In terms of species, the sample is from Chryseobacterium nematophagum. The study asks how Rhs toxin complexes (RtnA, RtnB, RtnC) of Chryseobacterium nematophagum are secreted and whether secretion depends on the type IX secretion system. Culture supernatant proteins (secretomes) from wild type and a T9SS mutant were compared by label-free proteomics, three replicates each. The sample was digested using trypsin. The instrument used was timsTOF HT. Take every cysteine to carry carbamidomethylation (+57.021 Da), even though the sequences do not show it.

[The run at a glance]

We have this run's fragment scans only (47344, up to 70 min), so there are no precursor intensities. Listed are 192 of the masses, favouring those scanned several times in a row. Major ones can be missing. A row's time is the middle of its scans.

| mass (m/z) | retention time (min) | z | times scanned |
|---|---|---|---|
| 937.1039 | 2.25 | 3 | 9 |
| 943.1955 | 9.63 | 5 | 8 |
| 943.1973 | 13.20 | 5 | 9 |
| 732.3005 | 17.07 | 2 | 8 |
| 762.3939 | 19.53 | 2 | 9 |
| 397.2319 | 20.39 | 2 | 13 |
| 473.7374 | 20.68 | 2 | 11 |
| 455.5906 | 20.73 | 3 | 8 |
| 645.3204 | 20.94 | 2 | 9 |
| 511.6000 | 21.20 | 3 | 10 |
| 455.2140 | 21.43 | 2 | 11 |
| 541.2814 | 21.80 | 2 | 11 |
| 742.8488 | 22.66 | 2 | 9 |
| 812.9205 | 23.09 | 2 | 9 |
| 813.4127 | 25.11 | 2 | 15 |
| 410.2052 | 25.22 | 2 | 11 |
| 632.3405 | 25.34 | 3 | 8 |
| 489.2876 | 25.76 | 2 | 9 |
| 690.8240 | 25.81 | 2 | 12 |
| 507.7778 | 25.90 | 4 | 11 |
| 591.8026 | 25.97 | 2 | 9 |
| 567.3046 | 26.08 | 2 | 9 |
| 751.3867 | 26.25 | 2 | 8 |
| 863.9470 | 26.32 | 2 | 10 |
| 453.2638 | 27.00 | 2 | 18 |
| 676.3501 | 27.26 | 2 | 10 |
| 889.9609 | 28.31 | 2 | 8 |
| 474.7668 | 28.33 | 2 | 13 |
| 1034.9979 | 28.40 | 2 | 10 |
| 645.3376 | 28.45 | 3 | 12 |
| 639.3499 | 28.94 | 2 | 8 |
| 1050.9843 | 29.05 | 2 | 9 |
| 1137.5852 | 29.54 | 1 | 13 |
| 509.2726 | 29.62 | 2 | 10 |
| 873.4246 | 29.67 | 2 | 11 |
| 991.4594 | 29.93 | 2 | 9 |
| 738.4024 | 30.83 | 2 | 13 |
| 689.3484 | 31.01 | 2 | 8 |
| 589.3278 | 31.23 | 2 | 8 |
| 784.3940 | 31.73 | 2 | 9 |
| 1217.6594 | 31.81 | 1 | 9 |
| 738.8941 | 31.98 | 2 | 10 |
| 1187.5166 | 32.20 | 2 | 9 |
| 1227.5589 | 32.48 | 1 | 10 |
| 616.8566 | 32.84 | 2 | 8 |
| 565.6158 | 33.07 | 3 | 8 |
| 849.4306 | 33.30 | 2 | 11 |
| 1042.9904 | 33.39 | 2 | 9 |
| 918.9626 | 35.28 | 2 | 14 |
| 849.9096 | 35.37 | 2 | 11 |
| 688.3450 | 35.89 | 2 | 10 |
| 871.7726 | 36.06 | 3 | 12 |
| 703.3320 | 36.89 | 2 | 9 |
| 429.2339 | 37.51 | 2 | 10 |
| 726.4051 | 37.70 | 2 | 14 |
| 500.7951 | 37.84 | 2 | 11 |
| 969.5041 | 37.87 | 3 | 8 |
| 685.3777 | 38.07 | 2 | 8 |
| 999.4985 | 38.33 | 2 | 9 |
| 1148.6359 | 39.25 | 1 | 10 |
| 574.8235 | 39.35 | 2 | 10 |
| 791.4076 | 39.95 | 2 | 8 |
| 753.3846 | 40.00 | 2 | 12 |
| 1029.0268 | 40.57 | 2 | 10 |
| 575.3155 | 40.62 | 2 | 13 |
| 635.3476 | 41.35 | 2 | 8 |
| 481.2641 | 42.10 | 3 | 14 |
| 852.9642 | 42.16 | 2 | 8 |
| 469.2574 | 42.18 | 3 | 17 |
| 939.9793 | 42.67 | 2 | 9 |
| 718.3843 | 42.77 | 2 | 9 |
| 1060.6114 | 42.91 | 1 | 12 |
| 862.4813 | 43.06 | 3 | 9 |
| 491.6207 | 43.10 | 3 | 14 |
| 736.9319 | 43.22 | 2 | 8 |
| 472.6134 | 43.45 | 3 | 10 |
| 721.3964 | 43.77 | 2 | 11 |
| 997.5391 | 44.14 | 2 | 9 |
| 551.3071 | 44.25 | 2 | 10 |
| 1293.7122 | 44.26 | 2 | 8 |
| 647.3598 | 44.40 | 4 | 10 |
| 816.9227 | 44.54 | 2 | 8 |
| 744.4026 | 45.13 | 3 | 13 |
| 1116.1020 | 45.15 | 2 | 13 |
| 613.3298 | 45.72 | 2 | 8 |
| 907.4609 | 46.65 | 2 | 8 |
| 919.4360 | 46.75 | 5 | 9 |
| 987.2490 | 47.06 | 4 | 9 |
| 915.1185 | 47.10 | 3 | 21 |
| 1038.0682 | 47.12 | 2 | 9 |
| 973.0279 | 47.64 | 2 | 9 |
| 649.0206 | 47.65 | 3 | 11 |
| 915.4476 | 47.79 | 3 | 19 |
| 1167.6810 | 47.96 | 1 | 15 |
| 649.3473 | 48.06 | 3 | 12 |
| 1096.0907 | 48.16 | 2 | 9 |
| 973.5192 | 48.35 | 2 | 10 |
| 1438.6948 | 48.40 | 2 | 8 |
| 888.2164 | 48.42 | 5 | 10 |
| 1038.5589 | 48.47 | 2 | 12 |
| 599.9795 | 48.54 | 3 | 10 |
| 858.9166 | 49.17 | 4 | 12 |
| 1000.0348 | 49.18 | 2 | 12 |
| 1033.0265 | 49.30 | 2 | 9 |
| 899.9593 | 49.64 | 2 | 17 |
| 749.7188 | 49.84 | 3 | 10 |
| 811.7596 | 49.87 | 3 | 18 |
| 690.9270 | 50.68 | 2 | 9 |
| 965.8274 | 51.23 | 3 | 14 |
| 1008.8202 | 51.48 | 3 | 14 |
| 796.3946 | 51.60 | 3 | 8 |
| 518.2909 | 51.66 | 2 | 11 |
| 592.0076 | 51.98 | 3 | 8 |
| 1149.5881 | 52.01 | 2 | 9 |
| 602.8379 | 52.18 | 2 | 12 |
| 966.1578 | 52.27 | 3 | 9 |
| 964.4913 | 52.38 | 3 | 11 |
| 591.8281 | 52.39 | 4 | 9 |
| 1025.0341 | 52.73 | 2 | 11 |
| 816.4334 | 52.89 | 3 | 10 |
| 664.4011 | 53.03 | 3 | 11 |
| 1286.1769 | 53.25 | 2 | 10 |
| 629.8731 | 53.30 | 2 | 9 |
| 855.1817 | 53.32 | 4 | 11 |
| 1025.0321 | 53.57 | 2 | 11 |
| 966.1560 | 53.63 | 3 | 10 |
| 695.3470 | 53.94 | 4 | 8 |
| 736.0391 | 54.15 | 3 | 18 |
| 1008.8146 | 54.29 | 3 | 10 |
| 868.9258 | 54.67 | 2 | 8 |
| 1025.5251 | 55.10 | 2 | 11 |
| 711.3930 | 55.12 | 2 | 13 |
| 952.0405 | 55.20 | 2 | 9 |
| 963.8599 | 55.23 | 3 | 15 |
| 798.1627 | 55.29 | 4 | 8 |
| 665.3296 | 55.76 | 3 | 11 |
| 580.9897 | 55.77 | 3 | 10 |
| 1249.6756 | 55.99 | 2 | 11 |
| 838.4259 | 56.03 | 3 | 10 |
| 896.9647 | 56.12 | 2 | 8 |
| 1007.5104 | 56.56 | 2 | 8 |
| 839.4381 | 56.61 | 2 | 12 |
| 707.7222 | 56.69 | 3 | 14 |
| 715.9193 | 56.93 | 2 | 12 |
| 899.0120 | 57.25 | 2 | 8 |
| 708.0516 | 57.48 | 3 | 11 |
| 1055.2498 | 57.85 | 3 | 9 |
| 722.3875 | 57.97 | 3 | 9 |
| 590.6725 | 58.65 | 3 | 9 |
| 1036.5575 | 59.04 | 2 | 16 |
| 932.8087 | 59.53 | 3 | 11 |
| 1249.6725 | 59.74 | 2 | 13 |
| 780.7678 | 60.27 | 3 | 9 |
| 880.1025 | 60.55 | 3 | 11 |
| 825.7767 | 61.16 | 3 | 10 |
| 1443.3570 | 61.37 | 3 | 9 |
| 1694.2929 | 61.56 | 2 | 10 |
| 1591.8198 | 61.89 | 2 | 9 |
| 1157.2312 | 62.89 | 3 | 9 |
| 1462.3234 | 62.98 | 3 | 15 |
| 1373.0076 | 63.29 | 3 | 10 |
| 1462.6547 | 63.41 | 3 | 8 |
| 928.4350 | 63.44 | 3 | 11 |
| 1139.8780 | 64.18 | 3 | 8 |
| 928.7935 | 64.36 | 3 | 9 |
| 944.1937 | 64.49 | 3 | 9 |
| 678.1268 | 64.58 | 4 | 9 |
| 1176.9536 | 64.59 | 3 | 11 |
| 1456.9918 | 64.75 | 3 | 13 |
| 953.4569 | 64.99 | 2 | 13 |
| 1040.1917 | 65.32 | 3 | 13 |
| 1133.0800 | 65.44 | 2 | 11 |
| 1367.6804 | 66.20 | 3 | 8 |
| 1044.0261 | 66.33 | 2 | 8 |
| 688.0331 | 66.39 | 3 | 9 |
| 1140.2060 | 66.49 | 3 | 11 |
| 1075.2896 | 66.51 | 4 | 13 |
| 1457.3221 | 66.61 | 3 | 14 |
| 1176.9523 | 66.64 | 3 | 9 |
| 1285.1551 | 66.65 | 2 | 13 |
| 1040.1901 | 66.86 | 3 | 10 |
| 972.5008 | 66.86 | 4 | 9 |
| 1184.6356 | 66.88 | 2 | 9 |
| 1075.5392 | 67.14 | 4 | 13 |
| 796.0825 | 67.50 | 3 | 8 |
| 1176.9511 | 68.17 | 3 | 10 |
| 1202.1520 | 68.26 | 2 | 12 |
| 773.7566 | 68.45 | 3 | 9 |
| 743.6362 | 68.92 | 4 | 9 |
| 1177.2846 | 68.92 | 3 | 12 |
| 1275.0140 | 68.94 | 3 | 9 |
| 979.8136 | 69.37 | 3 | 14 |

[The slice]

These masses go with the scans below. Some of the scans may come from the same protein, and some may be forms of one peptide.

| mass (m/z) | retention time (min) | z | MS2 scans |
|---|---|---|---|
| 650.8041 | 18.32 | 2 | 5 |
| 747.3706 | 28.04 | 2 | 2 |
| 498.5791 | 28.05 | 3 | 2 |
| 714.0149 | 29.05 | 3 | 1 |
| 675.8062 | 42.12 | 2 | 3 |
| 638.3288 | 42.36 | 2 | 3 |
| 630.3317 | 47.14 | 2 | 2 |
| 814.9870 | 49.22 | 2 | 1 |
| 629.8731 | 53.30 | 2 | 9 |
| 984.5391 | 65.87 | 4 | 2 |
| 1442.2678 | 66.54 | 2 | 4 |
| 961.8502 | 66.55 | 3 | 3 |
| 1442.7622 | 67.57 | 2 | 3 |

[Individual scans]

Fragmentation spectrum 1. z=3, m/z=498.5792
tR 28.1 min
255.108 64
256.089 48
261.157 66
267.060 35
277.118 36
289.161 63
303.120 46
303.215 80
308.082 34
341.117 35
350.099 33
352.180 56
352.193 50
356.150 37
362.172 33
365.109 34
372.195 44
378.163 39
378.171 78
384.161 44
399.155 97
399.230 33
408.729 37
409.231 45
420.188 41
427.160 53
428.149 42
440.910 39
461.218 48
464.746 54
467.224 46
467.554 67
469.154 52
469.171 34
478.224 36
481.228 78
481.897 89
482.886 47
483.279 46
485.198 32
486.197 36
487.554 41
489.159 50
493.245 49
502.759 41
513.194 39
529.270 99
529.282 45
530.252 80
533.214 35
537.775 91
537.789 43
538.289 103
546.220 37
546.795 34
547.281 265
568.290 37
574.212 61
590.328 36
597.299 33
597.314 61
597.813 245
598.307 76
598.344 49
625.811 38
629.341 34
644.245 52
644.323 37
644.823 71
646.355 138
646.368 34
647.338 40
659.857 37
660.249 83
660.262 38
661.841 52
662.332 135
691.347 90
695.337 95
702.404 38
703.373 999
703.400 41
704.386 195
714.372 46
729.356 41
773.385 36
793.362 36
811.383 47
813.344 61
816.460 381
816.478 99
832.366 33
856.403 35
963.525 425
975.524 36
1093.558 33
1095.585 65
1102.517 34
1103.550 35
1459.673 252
Possible peptides: {"NGETEFIGVEDKR": "99%"}
From: T9SS C-terminal target domain-containing protein (D1632_17430, A0A3M7L5T4)
Annotation: y2 303.215 | y6^2 352.193 | y7^2 408.729 | b5-H2O 513.194 | y4-H2O 529.270 | y4-NH3 530.252 | y9-H2O^2 537.789 | y9^2 546.795 | y4 547.281 | y10^2 597.314 | y5 646.355 | b6-H2O 660.262 | y11^2 661.841 | y6 703.373 | y7 816.460 | y8 963.525

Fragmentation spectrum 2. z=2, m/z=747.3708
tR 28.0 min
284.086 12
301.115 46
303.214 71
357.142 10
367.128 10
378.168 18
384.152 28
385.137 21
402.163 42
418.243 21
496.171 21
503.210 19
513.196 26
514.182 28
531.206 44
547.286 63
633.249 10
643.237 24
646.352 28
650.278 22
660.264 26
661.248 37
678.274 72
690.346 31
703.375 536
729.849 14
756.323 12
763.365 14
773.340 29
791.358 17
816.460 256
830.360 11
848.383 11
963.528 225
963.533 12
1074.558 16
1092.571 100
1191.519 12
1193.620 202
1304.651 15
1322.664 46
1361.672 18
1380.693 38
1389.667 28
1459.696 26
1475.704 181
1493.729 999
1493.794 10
Same neutral mass as scan 1, in a different charge state and at about the same time. Shared peaks include that scan's y2, y4, y5, y6, y7 and y8.
Possible peptides: {"NGETEFIGVEDKR": "99%"}
From: T9SS C-terminal target domain-containing protein (D1632_17430, A0A3M7L5T4)
Annotation: b3-NH3 284.086 | b3 301.115 | y2 303.214 | int(TEF) 378.168 | b4-H2O 384.152 | b4-NH3 385.137 | b4 402.163 | y3 418.243 | a5 503.210 | b5-H2O 513.196 | b5-NH3 514.182 | b5 531.206 | y4 547.286 | y5 646.352 | a6 650.278 | b6-H2O 660.264 | b6-NH3 661.248 | b6 678.274 | y12^2 690.346 | y6 703.375 | a7 763.365 | b7 791.358 | y7 816.460 | b8 848.383 | y8 963.528 | y9-H2O 1074.558 | y9 1092.571 | b11 1191.519 | y10 1193.620 | y11-H2O 1304.651 | y11 1322.664 | y12-H2O 1361.672 | precursor 1493.729

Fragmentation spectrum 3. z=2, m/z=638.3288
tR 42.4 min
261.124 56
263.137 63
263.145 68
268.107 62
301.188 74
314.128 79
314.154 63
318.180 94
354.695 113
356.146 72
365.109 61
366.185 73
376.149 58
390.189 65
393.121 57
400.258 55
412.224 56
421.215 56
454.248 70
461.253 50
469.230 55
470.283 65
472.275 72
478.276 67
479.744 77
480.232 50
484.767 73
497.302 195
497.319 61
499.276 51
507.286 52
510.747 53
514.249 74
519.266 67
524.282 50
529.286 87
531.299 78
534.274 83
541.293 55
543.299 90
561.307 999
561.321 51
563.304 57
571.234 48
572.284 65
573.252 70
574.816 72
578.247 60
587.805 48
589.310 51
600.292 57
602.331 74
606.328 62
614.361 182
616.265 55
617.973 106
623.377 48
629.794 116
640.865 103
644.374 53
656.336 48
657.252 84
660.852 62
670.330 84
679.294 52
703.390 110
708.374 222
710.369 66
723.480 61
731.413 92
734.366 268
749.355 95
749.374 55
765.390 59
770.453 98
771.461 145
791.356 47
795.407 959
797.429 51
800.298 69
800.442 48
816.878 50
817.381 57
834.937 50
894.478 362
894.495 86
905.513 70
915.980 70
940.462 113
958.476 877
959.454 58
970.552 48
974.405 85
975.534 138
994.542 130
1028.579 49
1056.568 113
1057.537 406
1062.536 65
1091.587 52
Possible peptides: {"FAVYSFPVM(ox)AK": "99%"}
From: T9SS C-terminal target domain-containing protein (D1632_17430, A0A3M7L5T4)
Annotation: y3-CH4SO 301.188 | b3 318.180 | y6^2 354.695 | y4-CH4SO 400.258 | y8^2 479.744 | y5 561.307 | precursor-CH4SO^2 606.328 | y6-CH4SO 644.374 | y6 708.374 | y7-CH4SO 731.413 | y7 795.407 | y8-CH4SO 894.478 | y8-H2O 940.462 | y8 958.476 | y9 1057.537

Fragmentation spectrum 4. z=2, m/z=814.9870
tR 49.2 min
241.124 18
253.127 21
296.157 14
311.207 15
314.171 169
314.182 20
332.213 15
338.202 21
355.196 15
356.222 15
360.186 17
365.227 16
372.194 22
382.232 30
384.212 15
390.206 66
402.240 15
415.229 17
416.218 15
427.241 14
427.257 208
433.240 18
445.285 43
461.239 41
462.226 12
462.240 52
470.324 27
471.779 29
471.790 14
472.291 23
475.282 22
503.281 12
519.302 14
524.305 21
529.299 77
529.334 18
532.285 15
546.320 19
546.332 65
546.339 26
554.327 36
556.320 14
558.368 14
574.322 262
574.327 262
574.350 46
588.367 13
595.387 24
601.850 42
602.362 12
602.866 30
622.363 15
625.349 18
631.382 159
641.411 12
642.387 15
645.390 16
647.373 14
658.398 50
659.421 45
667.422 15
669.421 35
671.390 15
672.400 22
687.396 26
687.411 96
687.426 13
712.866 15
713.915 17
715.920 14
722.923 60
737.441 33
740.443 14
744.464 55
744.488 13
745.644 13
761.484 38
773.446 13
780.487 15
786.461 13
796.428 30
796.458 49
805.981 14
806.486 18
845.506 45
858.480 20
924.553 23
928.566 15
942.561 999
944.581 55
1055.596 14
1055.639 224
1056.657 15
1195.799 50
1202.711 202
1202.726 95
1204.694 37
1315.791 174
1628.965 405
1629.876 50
Possible peptides: {"AIEIFLPTLGGKLEK": "99%"}
From: T9SS C-terminal target domain-containing protein (D1632_17430, A0A3M7L5T4)
Annotation: b3-H2O 296.157 | b3 314.171 | b4 427.257 | y9^2 471.779 | int(PTLGGK) 554.327 | b5-H2O 556.320 | b5 574.322 | y5 574.350 | y11^2 601.850 | y6 631.382 | y12^2 658.398 | b6 687.411 | y13-H2O^2 713.915 | y13^2 722.923 | y7 744.464 | precursor-H2O^2 805.981 | precursor-NH3^2 806.486 | y8 845.506 | y9-H2O 924.553 | y9 942.561 | b10 1055.596 | y10 1055.639 | y11 1202.711 | y12 1315.791 | precursor 1628.965

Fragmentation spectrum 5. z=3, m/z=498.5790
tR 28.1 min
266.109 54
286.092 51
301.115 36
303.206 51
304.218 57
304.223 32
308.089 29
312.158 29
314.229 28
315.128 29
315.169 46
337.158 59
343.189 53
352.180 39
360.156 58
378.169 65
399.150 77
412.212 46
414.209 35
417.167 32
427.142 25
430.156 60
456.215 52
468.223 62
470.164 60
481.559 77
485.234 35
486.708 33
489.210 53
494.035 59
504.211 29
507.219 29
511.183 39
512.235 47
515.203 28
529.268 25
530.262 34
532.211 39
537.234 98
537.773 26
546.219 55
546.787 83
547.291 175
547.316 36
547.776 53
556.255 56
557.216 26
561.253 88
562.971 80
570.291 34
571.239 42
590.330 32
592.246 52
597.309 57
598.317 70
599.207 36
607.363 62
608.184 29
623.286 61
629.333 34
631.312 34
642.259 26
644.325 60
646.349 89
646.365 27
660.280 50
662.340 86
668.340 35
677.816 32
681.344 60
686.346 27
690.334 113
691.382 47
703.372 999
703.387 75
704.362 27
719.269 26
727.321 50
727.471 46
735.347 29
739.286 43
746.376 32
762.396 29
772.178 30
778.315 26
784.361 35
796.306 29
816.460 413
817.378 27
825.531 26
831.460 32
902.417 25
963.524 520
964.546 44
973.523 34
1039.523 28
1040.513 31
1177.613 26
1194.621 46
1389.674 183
Same precursor as scan 1 and at about the same time. Recurring here: scan 1's y4, y5, y6, y7, y8, y9^2 and y10^2.
Possible peptides: {"NGETEFIGVEDKR": "99%"}
From: T9SS C-terminal target domain-containing protein (D1632_17430, A0A3M7L5T4)
Annotation: b3 301.115 | y5-NH3^2 315.169 | y6-H2O^2 343.189 | y4-H2O 529.268 | y4-NH3 530.262 | y9-H2O^2 537.773 | y9^2 546.787 | y4 547.291 | y10^2 597.309 | y5-NH3 629.333 | y5 646.349 | y12-H2O^2 681.344 | y6-NH3 686.346 | y12^2 690.334 | y6 703.372 | y7 816.460 | y8 963.524

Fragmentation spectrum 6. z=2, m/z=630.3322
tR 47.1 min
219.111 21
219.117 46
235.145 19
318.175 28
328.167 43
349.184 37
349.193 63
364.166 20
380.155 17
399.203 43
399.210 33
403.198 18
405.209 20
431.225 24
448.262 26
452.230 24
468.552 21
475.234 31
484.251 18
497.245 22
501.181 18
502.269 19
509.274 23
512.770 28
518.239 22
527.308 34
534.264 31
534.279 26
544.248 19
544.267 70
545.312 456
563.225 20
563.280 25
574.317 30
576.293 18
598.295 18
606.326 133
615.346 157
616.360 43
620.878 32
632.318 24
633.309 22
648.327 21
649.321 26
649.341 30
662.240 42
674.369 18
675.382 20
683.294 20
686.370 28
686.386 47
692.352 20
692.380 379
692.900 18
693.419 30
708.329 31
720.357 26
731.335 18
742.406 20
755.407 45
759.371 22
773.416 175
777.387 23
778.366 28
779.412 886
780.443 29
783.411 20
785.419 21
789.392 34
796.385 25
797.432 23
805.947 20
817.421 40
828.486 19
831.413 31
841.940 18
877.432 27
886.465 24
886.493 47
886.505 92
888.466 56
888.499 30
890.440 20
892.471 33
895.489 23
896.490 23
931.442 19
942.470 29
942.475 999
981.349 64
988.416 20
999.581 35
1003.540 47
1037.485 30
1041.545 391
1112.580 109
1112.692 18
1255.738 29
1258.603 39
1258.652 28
Compared with scan 3, the neutral mass is about 15.99 Da lighter. Moved by the same mass: that scan's y5 to 545.312, y6 to 692.380, y7 to 779.412, y8 to 942.475, y9 to 1041.545.
Possible peptides: {"FAVYSFPVMAK": "99%"}
From: T9SS C-terminal target domain-containing protein (D1632_17430, A0A3M7L5T4)
Annotation: b2 219.111 | int(PVM) 328.167 | y3 349.193 | int(PVMA) 399.203 | y4 448.262 | int(FPVM) 475.234 | y5 545.312 | y6 692.380 | y7 779.412 | y8 942.475 | y9 1041.545 | y10 1112.580

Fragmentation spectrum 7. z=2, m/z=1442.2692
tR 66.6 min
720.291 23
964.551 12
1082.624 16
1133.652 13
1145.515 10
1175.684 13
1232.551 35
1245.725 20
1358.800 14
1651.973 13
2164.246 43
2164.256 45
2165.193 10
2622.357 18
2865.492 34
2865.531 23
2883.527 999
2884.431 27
Possible peptides: {"TCDIETPITNSPPVIAPLPVFYTIPK": "60%"}
From: T9SS C-terminal target domain-containing protein (D1632_17430, A0A3M7L5T4), if the peptide is right
Annotation: b6 720.291 | y8 964.551 | y20^2 1082.624 | b10 1145.515 | b11 1232.551 | y11 1245.725 | y12 1358.800 | y15 1651.973 | y20 2164.246 | b24-H2O 2622.357 | precursor 2883.527

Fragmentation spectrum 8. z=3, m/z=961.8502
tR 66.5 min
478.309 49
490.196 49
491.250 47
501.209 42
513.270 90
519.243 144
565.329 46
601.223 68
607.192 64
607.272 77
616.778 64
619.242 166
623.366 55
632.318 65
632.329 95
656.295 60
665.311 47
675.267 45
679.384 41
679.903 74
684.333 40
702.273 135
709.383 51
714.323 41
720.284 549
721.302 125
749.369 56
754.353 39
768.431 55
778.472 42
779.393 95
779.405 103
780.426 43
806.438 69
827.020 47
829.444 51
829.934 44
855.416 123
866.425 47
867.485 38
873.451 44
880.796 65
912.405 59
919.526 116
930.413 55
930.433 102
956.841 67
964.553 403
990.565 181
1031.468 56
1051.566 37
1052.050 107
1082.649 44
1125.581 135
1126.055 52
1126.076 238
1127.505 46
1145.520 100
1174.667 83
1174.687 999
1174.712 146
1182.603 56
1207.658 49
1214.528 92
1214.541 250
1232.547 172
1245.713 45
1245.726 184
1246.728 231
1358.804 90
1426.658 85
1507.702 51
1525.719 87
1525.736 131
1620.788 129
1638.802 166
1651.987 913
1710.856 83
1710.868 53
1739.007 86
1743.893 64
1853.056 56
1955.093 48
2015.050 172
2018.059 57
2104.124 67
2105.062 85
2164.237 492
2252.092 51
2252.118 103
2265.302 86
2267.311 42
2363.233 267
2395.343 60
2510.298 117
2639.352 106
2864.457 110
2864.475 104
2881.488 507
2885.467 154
Possible peptides: {"TCDIETPITNSPPVIAPLPVFYTIPK": "99%"}
From: T9SS C-terminal target domain-containing protein (D1632_17430, A0A3M7L5T4)
Annotation: b4 490.196 | int(PITNS) 513.270 | b5-H2O 601.223 | b5 619.242 | y11^2 623.366 | y12^2 679.903 | b6-H2O 702.273 | b6 720.284 | y6 768.431 | y7 867.485 | b8-H2O 912.405 | b8 930.433 | y8 964.553 | b9 1031.468 | b10-H2O 1127.505 | b10 1145.520 | y10 1174.687 | b11-H2O 1214.541 | b11 1232.547 | y23-NH3^2 1245.713 | y11 1245.726 | y11 isotope 1246.728 | y12 1358.804 | b13 1426.658 | b14-H2O 1507.702 | b14 1525.719 | b15-H2O 1620.788 | b15 1638.802 | y15 1651.987 | y16 1739.007 | y17 1853.056 | y20 2164.237 | y21 2265.302
Another precursor seems to contribute: LEEFIFSGTISGIYDPNGKAPVNINGK (3+, m/z 960.83): b4 519.243 | b5 632.329 | b6 779.393 | b7 866.425 | y17 1743.893 | y20 2015.050

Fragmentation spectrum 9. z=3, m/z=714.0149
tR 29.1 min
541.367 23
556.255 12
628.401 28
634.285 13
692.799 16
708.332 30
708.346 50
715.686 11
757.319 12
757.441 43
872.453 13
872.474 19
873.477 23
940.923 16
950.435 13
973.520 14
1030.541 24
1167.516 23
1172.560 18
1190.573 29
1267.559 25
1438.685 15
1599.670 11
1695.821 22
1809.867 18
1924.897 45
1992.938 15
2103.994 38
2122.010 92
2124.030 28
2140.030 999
Possible peptides: {"SKDNKEFTCGTDESPIAIK": "99%"}
From: T9SS C-terminal target domain-containing protein (D1632_17430, A0A3M7L5T4)
Annotation: y5 541.367 | y6 628.401 | precursor-NH3^3 708.332 | y7 757.441 | y8 872.474 | b17^2 940.923 | y9 973.520 | y10 1030.541 | b10 1167.516 | y11-H2O 1172.560 | y11 1190.573 | y13 1438.685 | b14 1599.670 | y15 1695.821 | y16 1809.867 | y17 1924.897 | precursor 2140.030

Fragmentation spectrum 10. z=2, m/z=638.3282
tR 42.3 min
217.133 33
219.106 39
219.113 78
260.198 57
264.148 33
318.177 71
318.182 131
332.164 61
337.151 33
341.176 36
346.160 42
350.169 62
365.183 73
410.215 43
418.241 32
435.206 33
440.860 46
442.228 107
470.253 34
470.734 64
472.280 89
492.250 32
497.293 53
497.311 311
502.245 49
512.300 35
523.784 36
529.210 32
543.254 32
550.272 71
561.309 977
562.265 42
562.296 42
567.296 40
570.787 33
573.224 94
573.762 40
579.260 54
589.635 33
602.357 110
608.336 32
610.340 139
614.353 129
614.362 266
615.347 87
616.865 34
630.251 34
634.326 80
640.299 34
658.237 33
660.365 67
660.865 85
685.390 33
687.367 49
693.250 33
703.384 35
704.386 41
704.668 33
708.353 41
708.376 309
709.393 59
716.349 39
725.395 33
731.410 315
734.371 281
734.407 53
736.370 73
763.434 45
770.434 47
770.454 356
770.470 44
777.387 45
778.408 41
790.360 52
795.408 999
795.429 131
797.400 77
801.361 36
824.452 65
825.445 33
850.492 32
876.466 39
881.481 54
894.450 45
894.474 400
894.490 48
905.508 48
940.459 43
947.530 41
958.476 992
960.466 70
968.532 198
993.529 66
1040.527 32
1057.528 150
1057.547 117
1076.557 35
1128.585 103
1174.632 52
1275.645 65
Same precursor as scan 3 and at about the same time. Recurring here: that scan's b3, y5, y6, y7, y8 and y9.
Possible peptides: {"FAVYSFPVM(ox)AK": "99%"}
From: T9SS C-terminal target domain-containing protein (D1632_17430, A0A3M7L5T4)
Annotation: b2 219.113 | b3 318.182 | int(SFP) 332.164 | int(VYS) 350.169 | y3 365.183 | y8-H2O^2 470.734 | y5-CH4SO 497.311 | b5-H2O 550.272 | y5 561.309 | y6 708.376 | y7-CH4SO 731.410 | y7-H2O 777.387 | y7 795.408 | y8-CH4SO 894.474 | y8-H2O 940.459 | y8 958.476 | y9-NH3 1040.527 | y9 1057.547 | y10 1128.585 | precursor 1275.645

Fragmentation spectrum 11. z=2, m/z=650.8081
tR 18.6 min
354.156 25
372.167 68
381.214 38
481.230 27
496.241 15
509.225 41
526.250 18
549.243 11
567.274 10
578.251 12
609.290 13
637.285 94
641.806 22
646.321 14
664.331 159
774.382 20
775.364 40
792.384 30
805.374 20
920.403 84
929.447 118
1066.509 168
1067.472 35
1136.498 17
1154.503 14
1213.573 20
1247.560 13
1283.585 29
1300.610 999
Possible peptides: {"SFHHQPADFSK": "99%"}
From: T9SS C-terminal target domain-containing protein (D1632_17430, A0A3M7L5T4)
Annotation: b3-H2O 354.156 | b3 372.167 | y3 381.214 | a4 481.230 | y4 496.241 | b4 509.225 | y5 567.274 | a5 609.290 | b5 637.285 | precursor-H2O^2 641.806 | y6-H2O 646.321 | y6 664.331 | y7-H2O 774.382 | y7-NH3 775.364 | y7 792.384 | b7 805.374 | b8 920.403 | y8 929.447 | y9 1066.509 | b9 1067.472 | b10-H2O 1136.498 | b10 1154.503 | y10 1213.573 | precursor 1300.610

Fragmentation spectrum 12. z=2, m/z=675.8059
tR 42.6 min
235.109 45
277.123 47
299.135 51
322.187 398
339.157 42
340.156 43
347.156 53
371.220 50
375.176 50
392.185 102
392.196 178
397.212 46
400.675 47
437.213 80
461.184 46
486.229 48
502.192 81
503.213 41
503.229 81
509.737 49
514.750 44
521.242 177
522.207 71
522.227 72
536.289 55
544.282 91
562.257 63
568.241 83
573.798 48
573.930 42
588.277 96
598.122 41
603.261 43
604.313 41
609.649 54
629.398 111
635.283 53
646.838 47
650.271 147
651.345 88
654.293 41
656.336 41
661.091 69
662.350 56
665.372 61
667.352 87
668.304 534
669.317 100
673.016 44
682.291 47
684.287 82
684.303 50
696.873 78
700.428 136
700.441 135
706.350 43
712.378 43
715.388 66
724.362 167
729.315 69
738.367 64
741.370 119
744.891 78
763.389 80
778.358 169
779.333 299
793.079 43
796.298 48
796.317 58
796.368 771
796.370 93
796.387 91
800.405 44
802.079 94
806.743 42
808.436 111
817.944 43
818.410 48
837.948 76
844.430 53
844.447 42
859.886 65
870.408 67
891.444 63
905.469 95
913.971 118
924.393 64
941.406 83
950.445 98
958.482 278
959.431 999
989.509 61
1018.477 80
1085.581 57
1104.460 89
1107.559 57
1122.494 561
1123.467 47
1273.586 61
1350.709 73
Possible peptides: {"DLYYQFENMK": "99%"}
From: T9SS C-terminal target domain-containing protein (D1632_17430, A0A3M7L5T4)
Annotation: y3-NH3 375.176 | b3 392.185 | y3 392.196 | y4-H2O 503.229 | y4 521.242 | int(FENM) 522.207 | int(YQFE) 568.241 | y5 668.304 | y6-H2O 778.358 | y6-NH3 779.333 | y6 796.368 | b7-H2O 941.406 | b7 959.431 | y8-H2O 1104.460 | y8 1122.494

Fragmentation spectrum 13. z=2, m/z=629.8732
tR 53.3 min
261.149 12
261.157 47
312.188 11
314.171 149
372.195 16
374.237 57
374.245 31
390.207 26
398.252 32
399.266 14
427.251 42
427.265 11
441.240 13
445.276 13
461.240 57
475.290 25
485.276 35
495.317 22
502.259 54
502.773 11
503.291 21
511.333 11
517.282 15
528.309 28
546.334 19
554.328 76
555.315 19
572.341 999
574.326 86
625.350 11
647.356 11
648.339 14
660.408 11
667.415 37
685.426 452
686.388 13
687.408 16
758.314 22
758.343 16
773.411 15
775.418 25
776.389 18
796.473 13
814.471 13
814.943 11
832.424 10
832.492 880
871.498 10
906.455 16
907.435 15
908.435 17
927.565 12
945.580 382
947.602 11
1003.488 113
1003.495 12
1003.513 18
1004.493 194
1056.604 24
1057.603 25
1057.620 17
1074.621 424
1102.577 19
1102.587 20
Relative to scan 4, this peptide measures about 370.23 Da lighter. Shared peaks include scan 4's b3, b4, b5 and b6. Moved by the same mass: that scan's y6 to 261.157 (y3 here), y7 to 374.237 (y4 here), y8 to 475.290 (y5 here), y9 to 572.341 (y6 here), y10 to 685.426 (y7 here).
Possible peptides: {"AIEIFLPTLGGK": "99%"}
From: T9SS C-terminal target domain-containing protein (D1632_17430, A0A3M7L5T4)
Annotation: y3 261.157 | b3 314.171 | y4 374.237 | int(IFL) 374.245 | b4 427.251 | y5 475.290 | y6-H2O 554.328 | y6-NH3 555.315 | y6 572.341 | b5 574.326 | y7-H2O 667.415 | y7 685.426 | b6 687.408 | y8 832.492 | y9-H2O 927.565 | y9 945.580 | y10-H2O 1056.604 | y10-NH3 1057.603 | y10 1074.621

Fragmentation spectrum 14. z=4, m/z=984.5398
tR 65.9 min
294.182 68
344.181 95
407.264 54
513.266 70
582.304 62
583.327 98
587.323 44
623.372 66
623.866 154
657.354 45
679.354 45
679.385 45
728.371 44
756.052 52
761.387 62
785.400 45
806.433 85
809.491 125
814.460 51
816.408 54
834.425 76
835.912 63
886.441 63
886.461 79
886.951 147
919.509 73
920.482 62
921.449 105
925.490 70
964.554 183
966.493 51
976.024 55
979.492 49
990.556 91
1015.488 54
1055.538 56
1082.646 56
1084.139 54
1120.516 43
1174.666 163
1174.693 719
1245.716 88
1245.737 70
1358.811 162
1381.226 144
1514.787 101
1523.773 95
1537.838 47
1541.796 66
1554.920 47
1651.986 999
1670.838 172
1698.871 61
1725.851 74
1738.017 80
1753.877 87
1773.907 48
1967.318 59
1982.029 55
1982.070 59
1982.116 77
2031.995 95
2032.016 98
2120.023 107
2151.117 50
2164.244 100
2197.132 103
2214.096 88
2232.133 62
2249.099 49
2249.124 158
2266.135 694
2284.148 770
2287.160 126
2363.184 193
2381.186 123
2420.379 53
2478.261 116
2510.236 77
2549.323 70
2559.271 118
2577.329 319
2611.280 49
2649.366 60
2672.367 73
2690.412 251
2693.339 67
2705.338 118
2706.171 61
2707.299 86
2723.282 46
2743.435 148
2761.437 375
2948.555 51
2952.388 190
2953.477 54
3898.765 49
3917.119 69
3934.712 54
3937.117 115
Relative to scan 8, this peptide measures about 1051.60 Da heavier. The peaks in common include that scan's y8, y10, y11, y11^2, y12, y15 and y20. Moved by the same mass: that scan's b4 to 1541.796 (b13 here), b5 to 1670.838 (b14 here), b8 to 1982.029 (b17 here), b10 to 2197.132 (b19 here), b11 to 2284.148 (b20 here).
Possible peptides: {"QVQINLIDKTCDIETPITNSPPVIAPLPVFYTIPK": "90%"}
From: T9SS C-terminal target domain-containing protein (D1632_17430, A0A3M7L5T4)
Annotation: int(PPV) 294.182 | int(IET) 344.181 | int(PPVI) 407.264 | int(PITNS) 513.266 | b5 583.327 | y11^2 623.372 | b11^2 657.354 | b6-NH3 679.385 | b7 809.491 | b14^2 835.912 | b15^2 886.441 | y8 964.554 | y20^2 1082.646 | y10 1174.693 | y11 1245.716 | y12 1358.811 | b25^2 1381.226 | b13-H2O 1523.773 | b13 1541.796 | y14 1554.920 | y15 1651.986 | b14 1670.838 | b15-H2O 1753.877 | b17 1982.029 | y20 2164.244 | b19 2197.132 | b20-H2O 2266.135 | b20 2284.148 | b21-H2O 2363.184 | b21 2381.186 | b22 2478.261 | a23 2549.323 | b23-H2O 2559.271 | b23 2577.329 | b24-H2O 2672.367 | b24 2690.412 | b25-H2O 2743.435 | b25 2761.437
Another precursor seems to contribute: DILTDYLSPEFIQDMQTQTPEQIVK (3+, m/z 984.82): b7 834.425 | y17 2032.016 | y19 2232.133 | y22 2611.280 | b23 2707.299

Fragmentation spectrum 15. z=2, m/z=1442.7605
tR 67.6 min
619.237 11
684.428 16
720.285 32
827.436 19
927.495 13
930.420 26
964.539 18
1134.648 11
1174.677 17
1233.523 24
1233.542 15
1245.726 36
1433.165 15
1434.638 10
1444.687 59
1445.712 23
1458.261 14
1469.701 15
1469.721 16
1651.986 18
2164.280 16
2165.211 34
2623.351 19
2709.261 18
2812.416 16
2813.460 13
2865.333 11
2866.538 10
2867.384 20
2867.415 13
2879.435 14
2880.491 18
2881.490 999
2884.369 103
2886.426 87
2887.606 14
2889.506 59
Compared with scan 8, the neutral mass is about 0.98 Da heavier. Shared peaks include that scan's b5, b6, b8, y8, y10, y11 and y15. Shifted by that mass: scan 8's b11 to 1233.523, y20 to 2165.211.
Possible peptides: {"TCDIETPITN(deam)SPPVIAPLPVFYTIPK": "85%"}
From: T9SS C-terminal target domain-containing protein (D1632_17430, A0A3M7L5T4)
Annotation: b5 619.237 | b6 720.285 | b8 930.420 | y8 964.539 | y10 1174.677 | b11 1233.523 | y11 1245.726 | y15 1651.986 | y20 2165.211 | b24-H2O 2623.351

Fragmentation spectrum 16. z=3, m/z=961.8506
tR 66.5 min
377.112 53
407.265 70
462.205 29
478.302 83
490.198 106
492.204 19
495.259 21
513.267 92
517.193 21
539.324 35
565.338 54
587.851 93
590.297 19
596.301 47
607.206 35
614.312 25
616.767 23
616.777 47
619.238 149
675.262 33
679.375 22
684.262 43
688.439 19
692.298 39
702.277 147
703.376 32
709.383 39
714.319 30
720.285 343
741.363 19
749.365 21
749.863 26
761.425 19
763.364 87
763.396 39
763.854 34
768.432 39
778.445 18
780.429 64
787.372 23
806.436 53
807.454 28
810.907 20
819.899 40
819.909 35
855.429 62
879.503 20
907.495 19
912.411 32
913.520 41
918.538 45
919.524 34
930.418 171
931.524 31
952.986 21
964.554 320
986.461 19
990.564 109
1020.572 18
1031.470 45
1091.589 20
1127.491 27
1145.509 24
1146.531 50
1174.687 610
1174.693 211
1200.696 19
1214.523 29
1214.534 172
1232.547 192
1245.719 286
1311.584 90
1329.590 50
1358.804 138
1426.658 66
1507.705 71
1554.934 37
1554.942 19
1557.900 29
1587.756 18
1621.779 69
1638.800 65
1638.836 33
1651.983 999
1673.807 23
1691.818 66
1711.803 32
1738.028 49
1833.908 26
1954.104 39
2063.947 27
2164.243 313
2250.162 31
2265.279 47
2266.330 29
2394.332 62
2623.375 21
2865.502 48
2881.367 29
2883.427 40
The same precursor as scan 8 and at about the same time. The peaks in common include that scan's y6, y8, y10, y11, y12, y15, y20 and y21.
Possible peptides: {"TCDIETPITNSPPVIAPLPVFYTIPK": "99%"}
From: T9SS C-terminal target domain-containing protein (D1632_17430, A0A3M7L5T4)
Annotation: b3 377.112 | int(PPVI) 407.265 | a4 462.205 | int(PPVIA) 478.302 | b4 490.198 | int(PITNS) 513.267 | y9^2 539.324 | y10^2 587.851 | b5 619.238 | b6-H2O 702.277 | b6 720.285 | y6 768.432 | b8-H2O 912.411 | b8 930.418 | y8 964.554 | b9 1031.470 | b10-H2O 1127.491 | b10 1145.509 | y10 1174.687 | b11-H2O 1214.534 | b11 1232.547 | y11 1245.719 | b12-H2O 1311.584 | b12 1329.590 | y12 1358.804 | b13 1426.658 | b14-H2O 1507.705 | y14 1554.934 | b15-NH3 1621.779 | b15 1638.800 | y15 1651.983 | b16-H2O 1691.818 | y18 1954.104 | y20 2164.243 | y21 2265.279 | y22 2394.332 | b24-NH3 2623.375

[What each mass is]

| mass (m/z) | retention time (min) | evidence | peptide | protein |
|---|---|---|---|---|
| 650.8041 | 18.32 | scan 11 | SFHHQPADFSK | T9SS C-terminal target domain-containing protein (A0A3M7L5T4) |
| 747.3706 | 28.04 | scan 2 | NGETEFIGVEDKR | T9SS C-terminal target domain-containing protein (A0A3M7L5T4) |
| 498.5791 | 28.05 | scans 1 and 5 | NGETEFIGVEDKR | T9SS C-terminal target domain-containing protein (A0A3M7L5T4) |
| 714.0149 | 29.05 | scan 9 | SKDNKEFTCGTDESPIAIK | T9SS C-terminal target domain-containing protein (A0A3M7L5T4) |
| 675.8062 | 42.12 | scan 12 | DLYYQFENMK | T9SS C-terminal target domain-containing protein (A0A3M7L5T4) |
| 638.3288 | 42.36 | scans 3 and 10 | FAVYSFPVM(ox)AK | T9SS C-terminal target domain-containing protein (A0A3M7L5T4) |
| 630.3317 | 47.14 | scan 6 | FAVYSFPVMAK | T9SS C-terminal target domain-containing protein (A0A3M7L5T4) |
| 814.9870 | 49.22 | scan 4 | AIEIFLPTLGGKLEK | T9SS C-terminal target domain-containing protein (A0A3M7L5T4) |
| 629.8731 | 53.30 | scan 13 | AIEIFLPTLGGK | T9SS C-terminal target domain-containing protein (A0A3M7L5T4) |
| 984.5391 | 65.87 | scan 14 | QVQINLIDKTCDIETPITNSPPVIAPLPVFYTIPK | T9SS C-terminal target domain-containing protein (A0A3M7L5T4) |
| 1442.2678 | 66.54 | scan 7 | TCDIETPITNSPPVIAPLPVFYTIPK (uncertain) | T9SS C-terminal target domain-containing protein (A0A3M7L5T4), if the peptide is right |
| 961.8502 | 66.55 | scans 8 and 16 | TCDIETPITNSPPVIAPLPVFYTIPK | T9SS C-terminal target domain-containing protein (A0A3M7L5T4) |
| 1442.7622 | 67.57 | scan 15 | TCDIETPITN(deam)SPPVIAPLPVFYTIPK | T9SS C-terminal target domain-containing protein (A0A3M7L5T4) |

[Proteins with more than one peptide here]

- Scans 1, 2, 3, 4, 5, 6, 8, 9, 10, 11, 12, 13, 14, 15 and 16: 9 peptides of T9SS C-terminal target domain-containing protein (D1632_17430, A0A3M7L5T4). These scans cover residues 63-88, 127-139, 149-167, 178-188 and 386-430 of its 968 residues. Scan 7 may belong here too.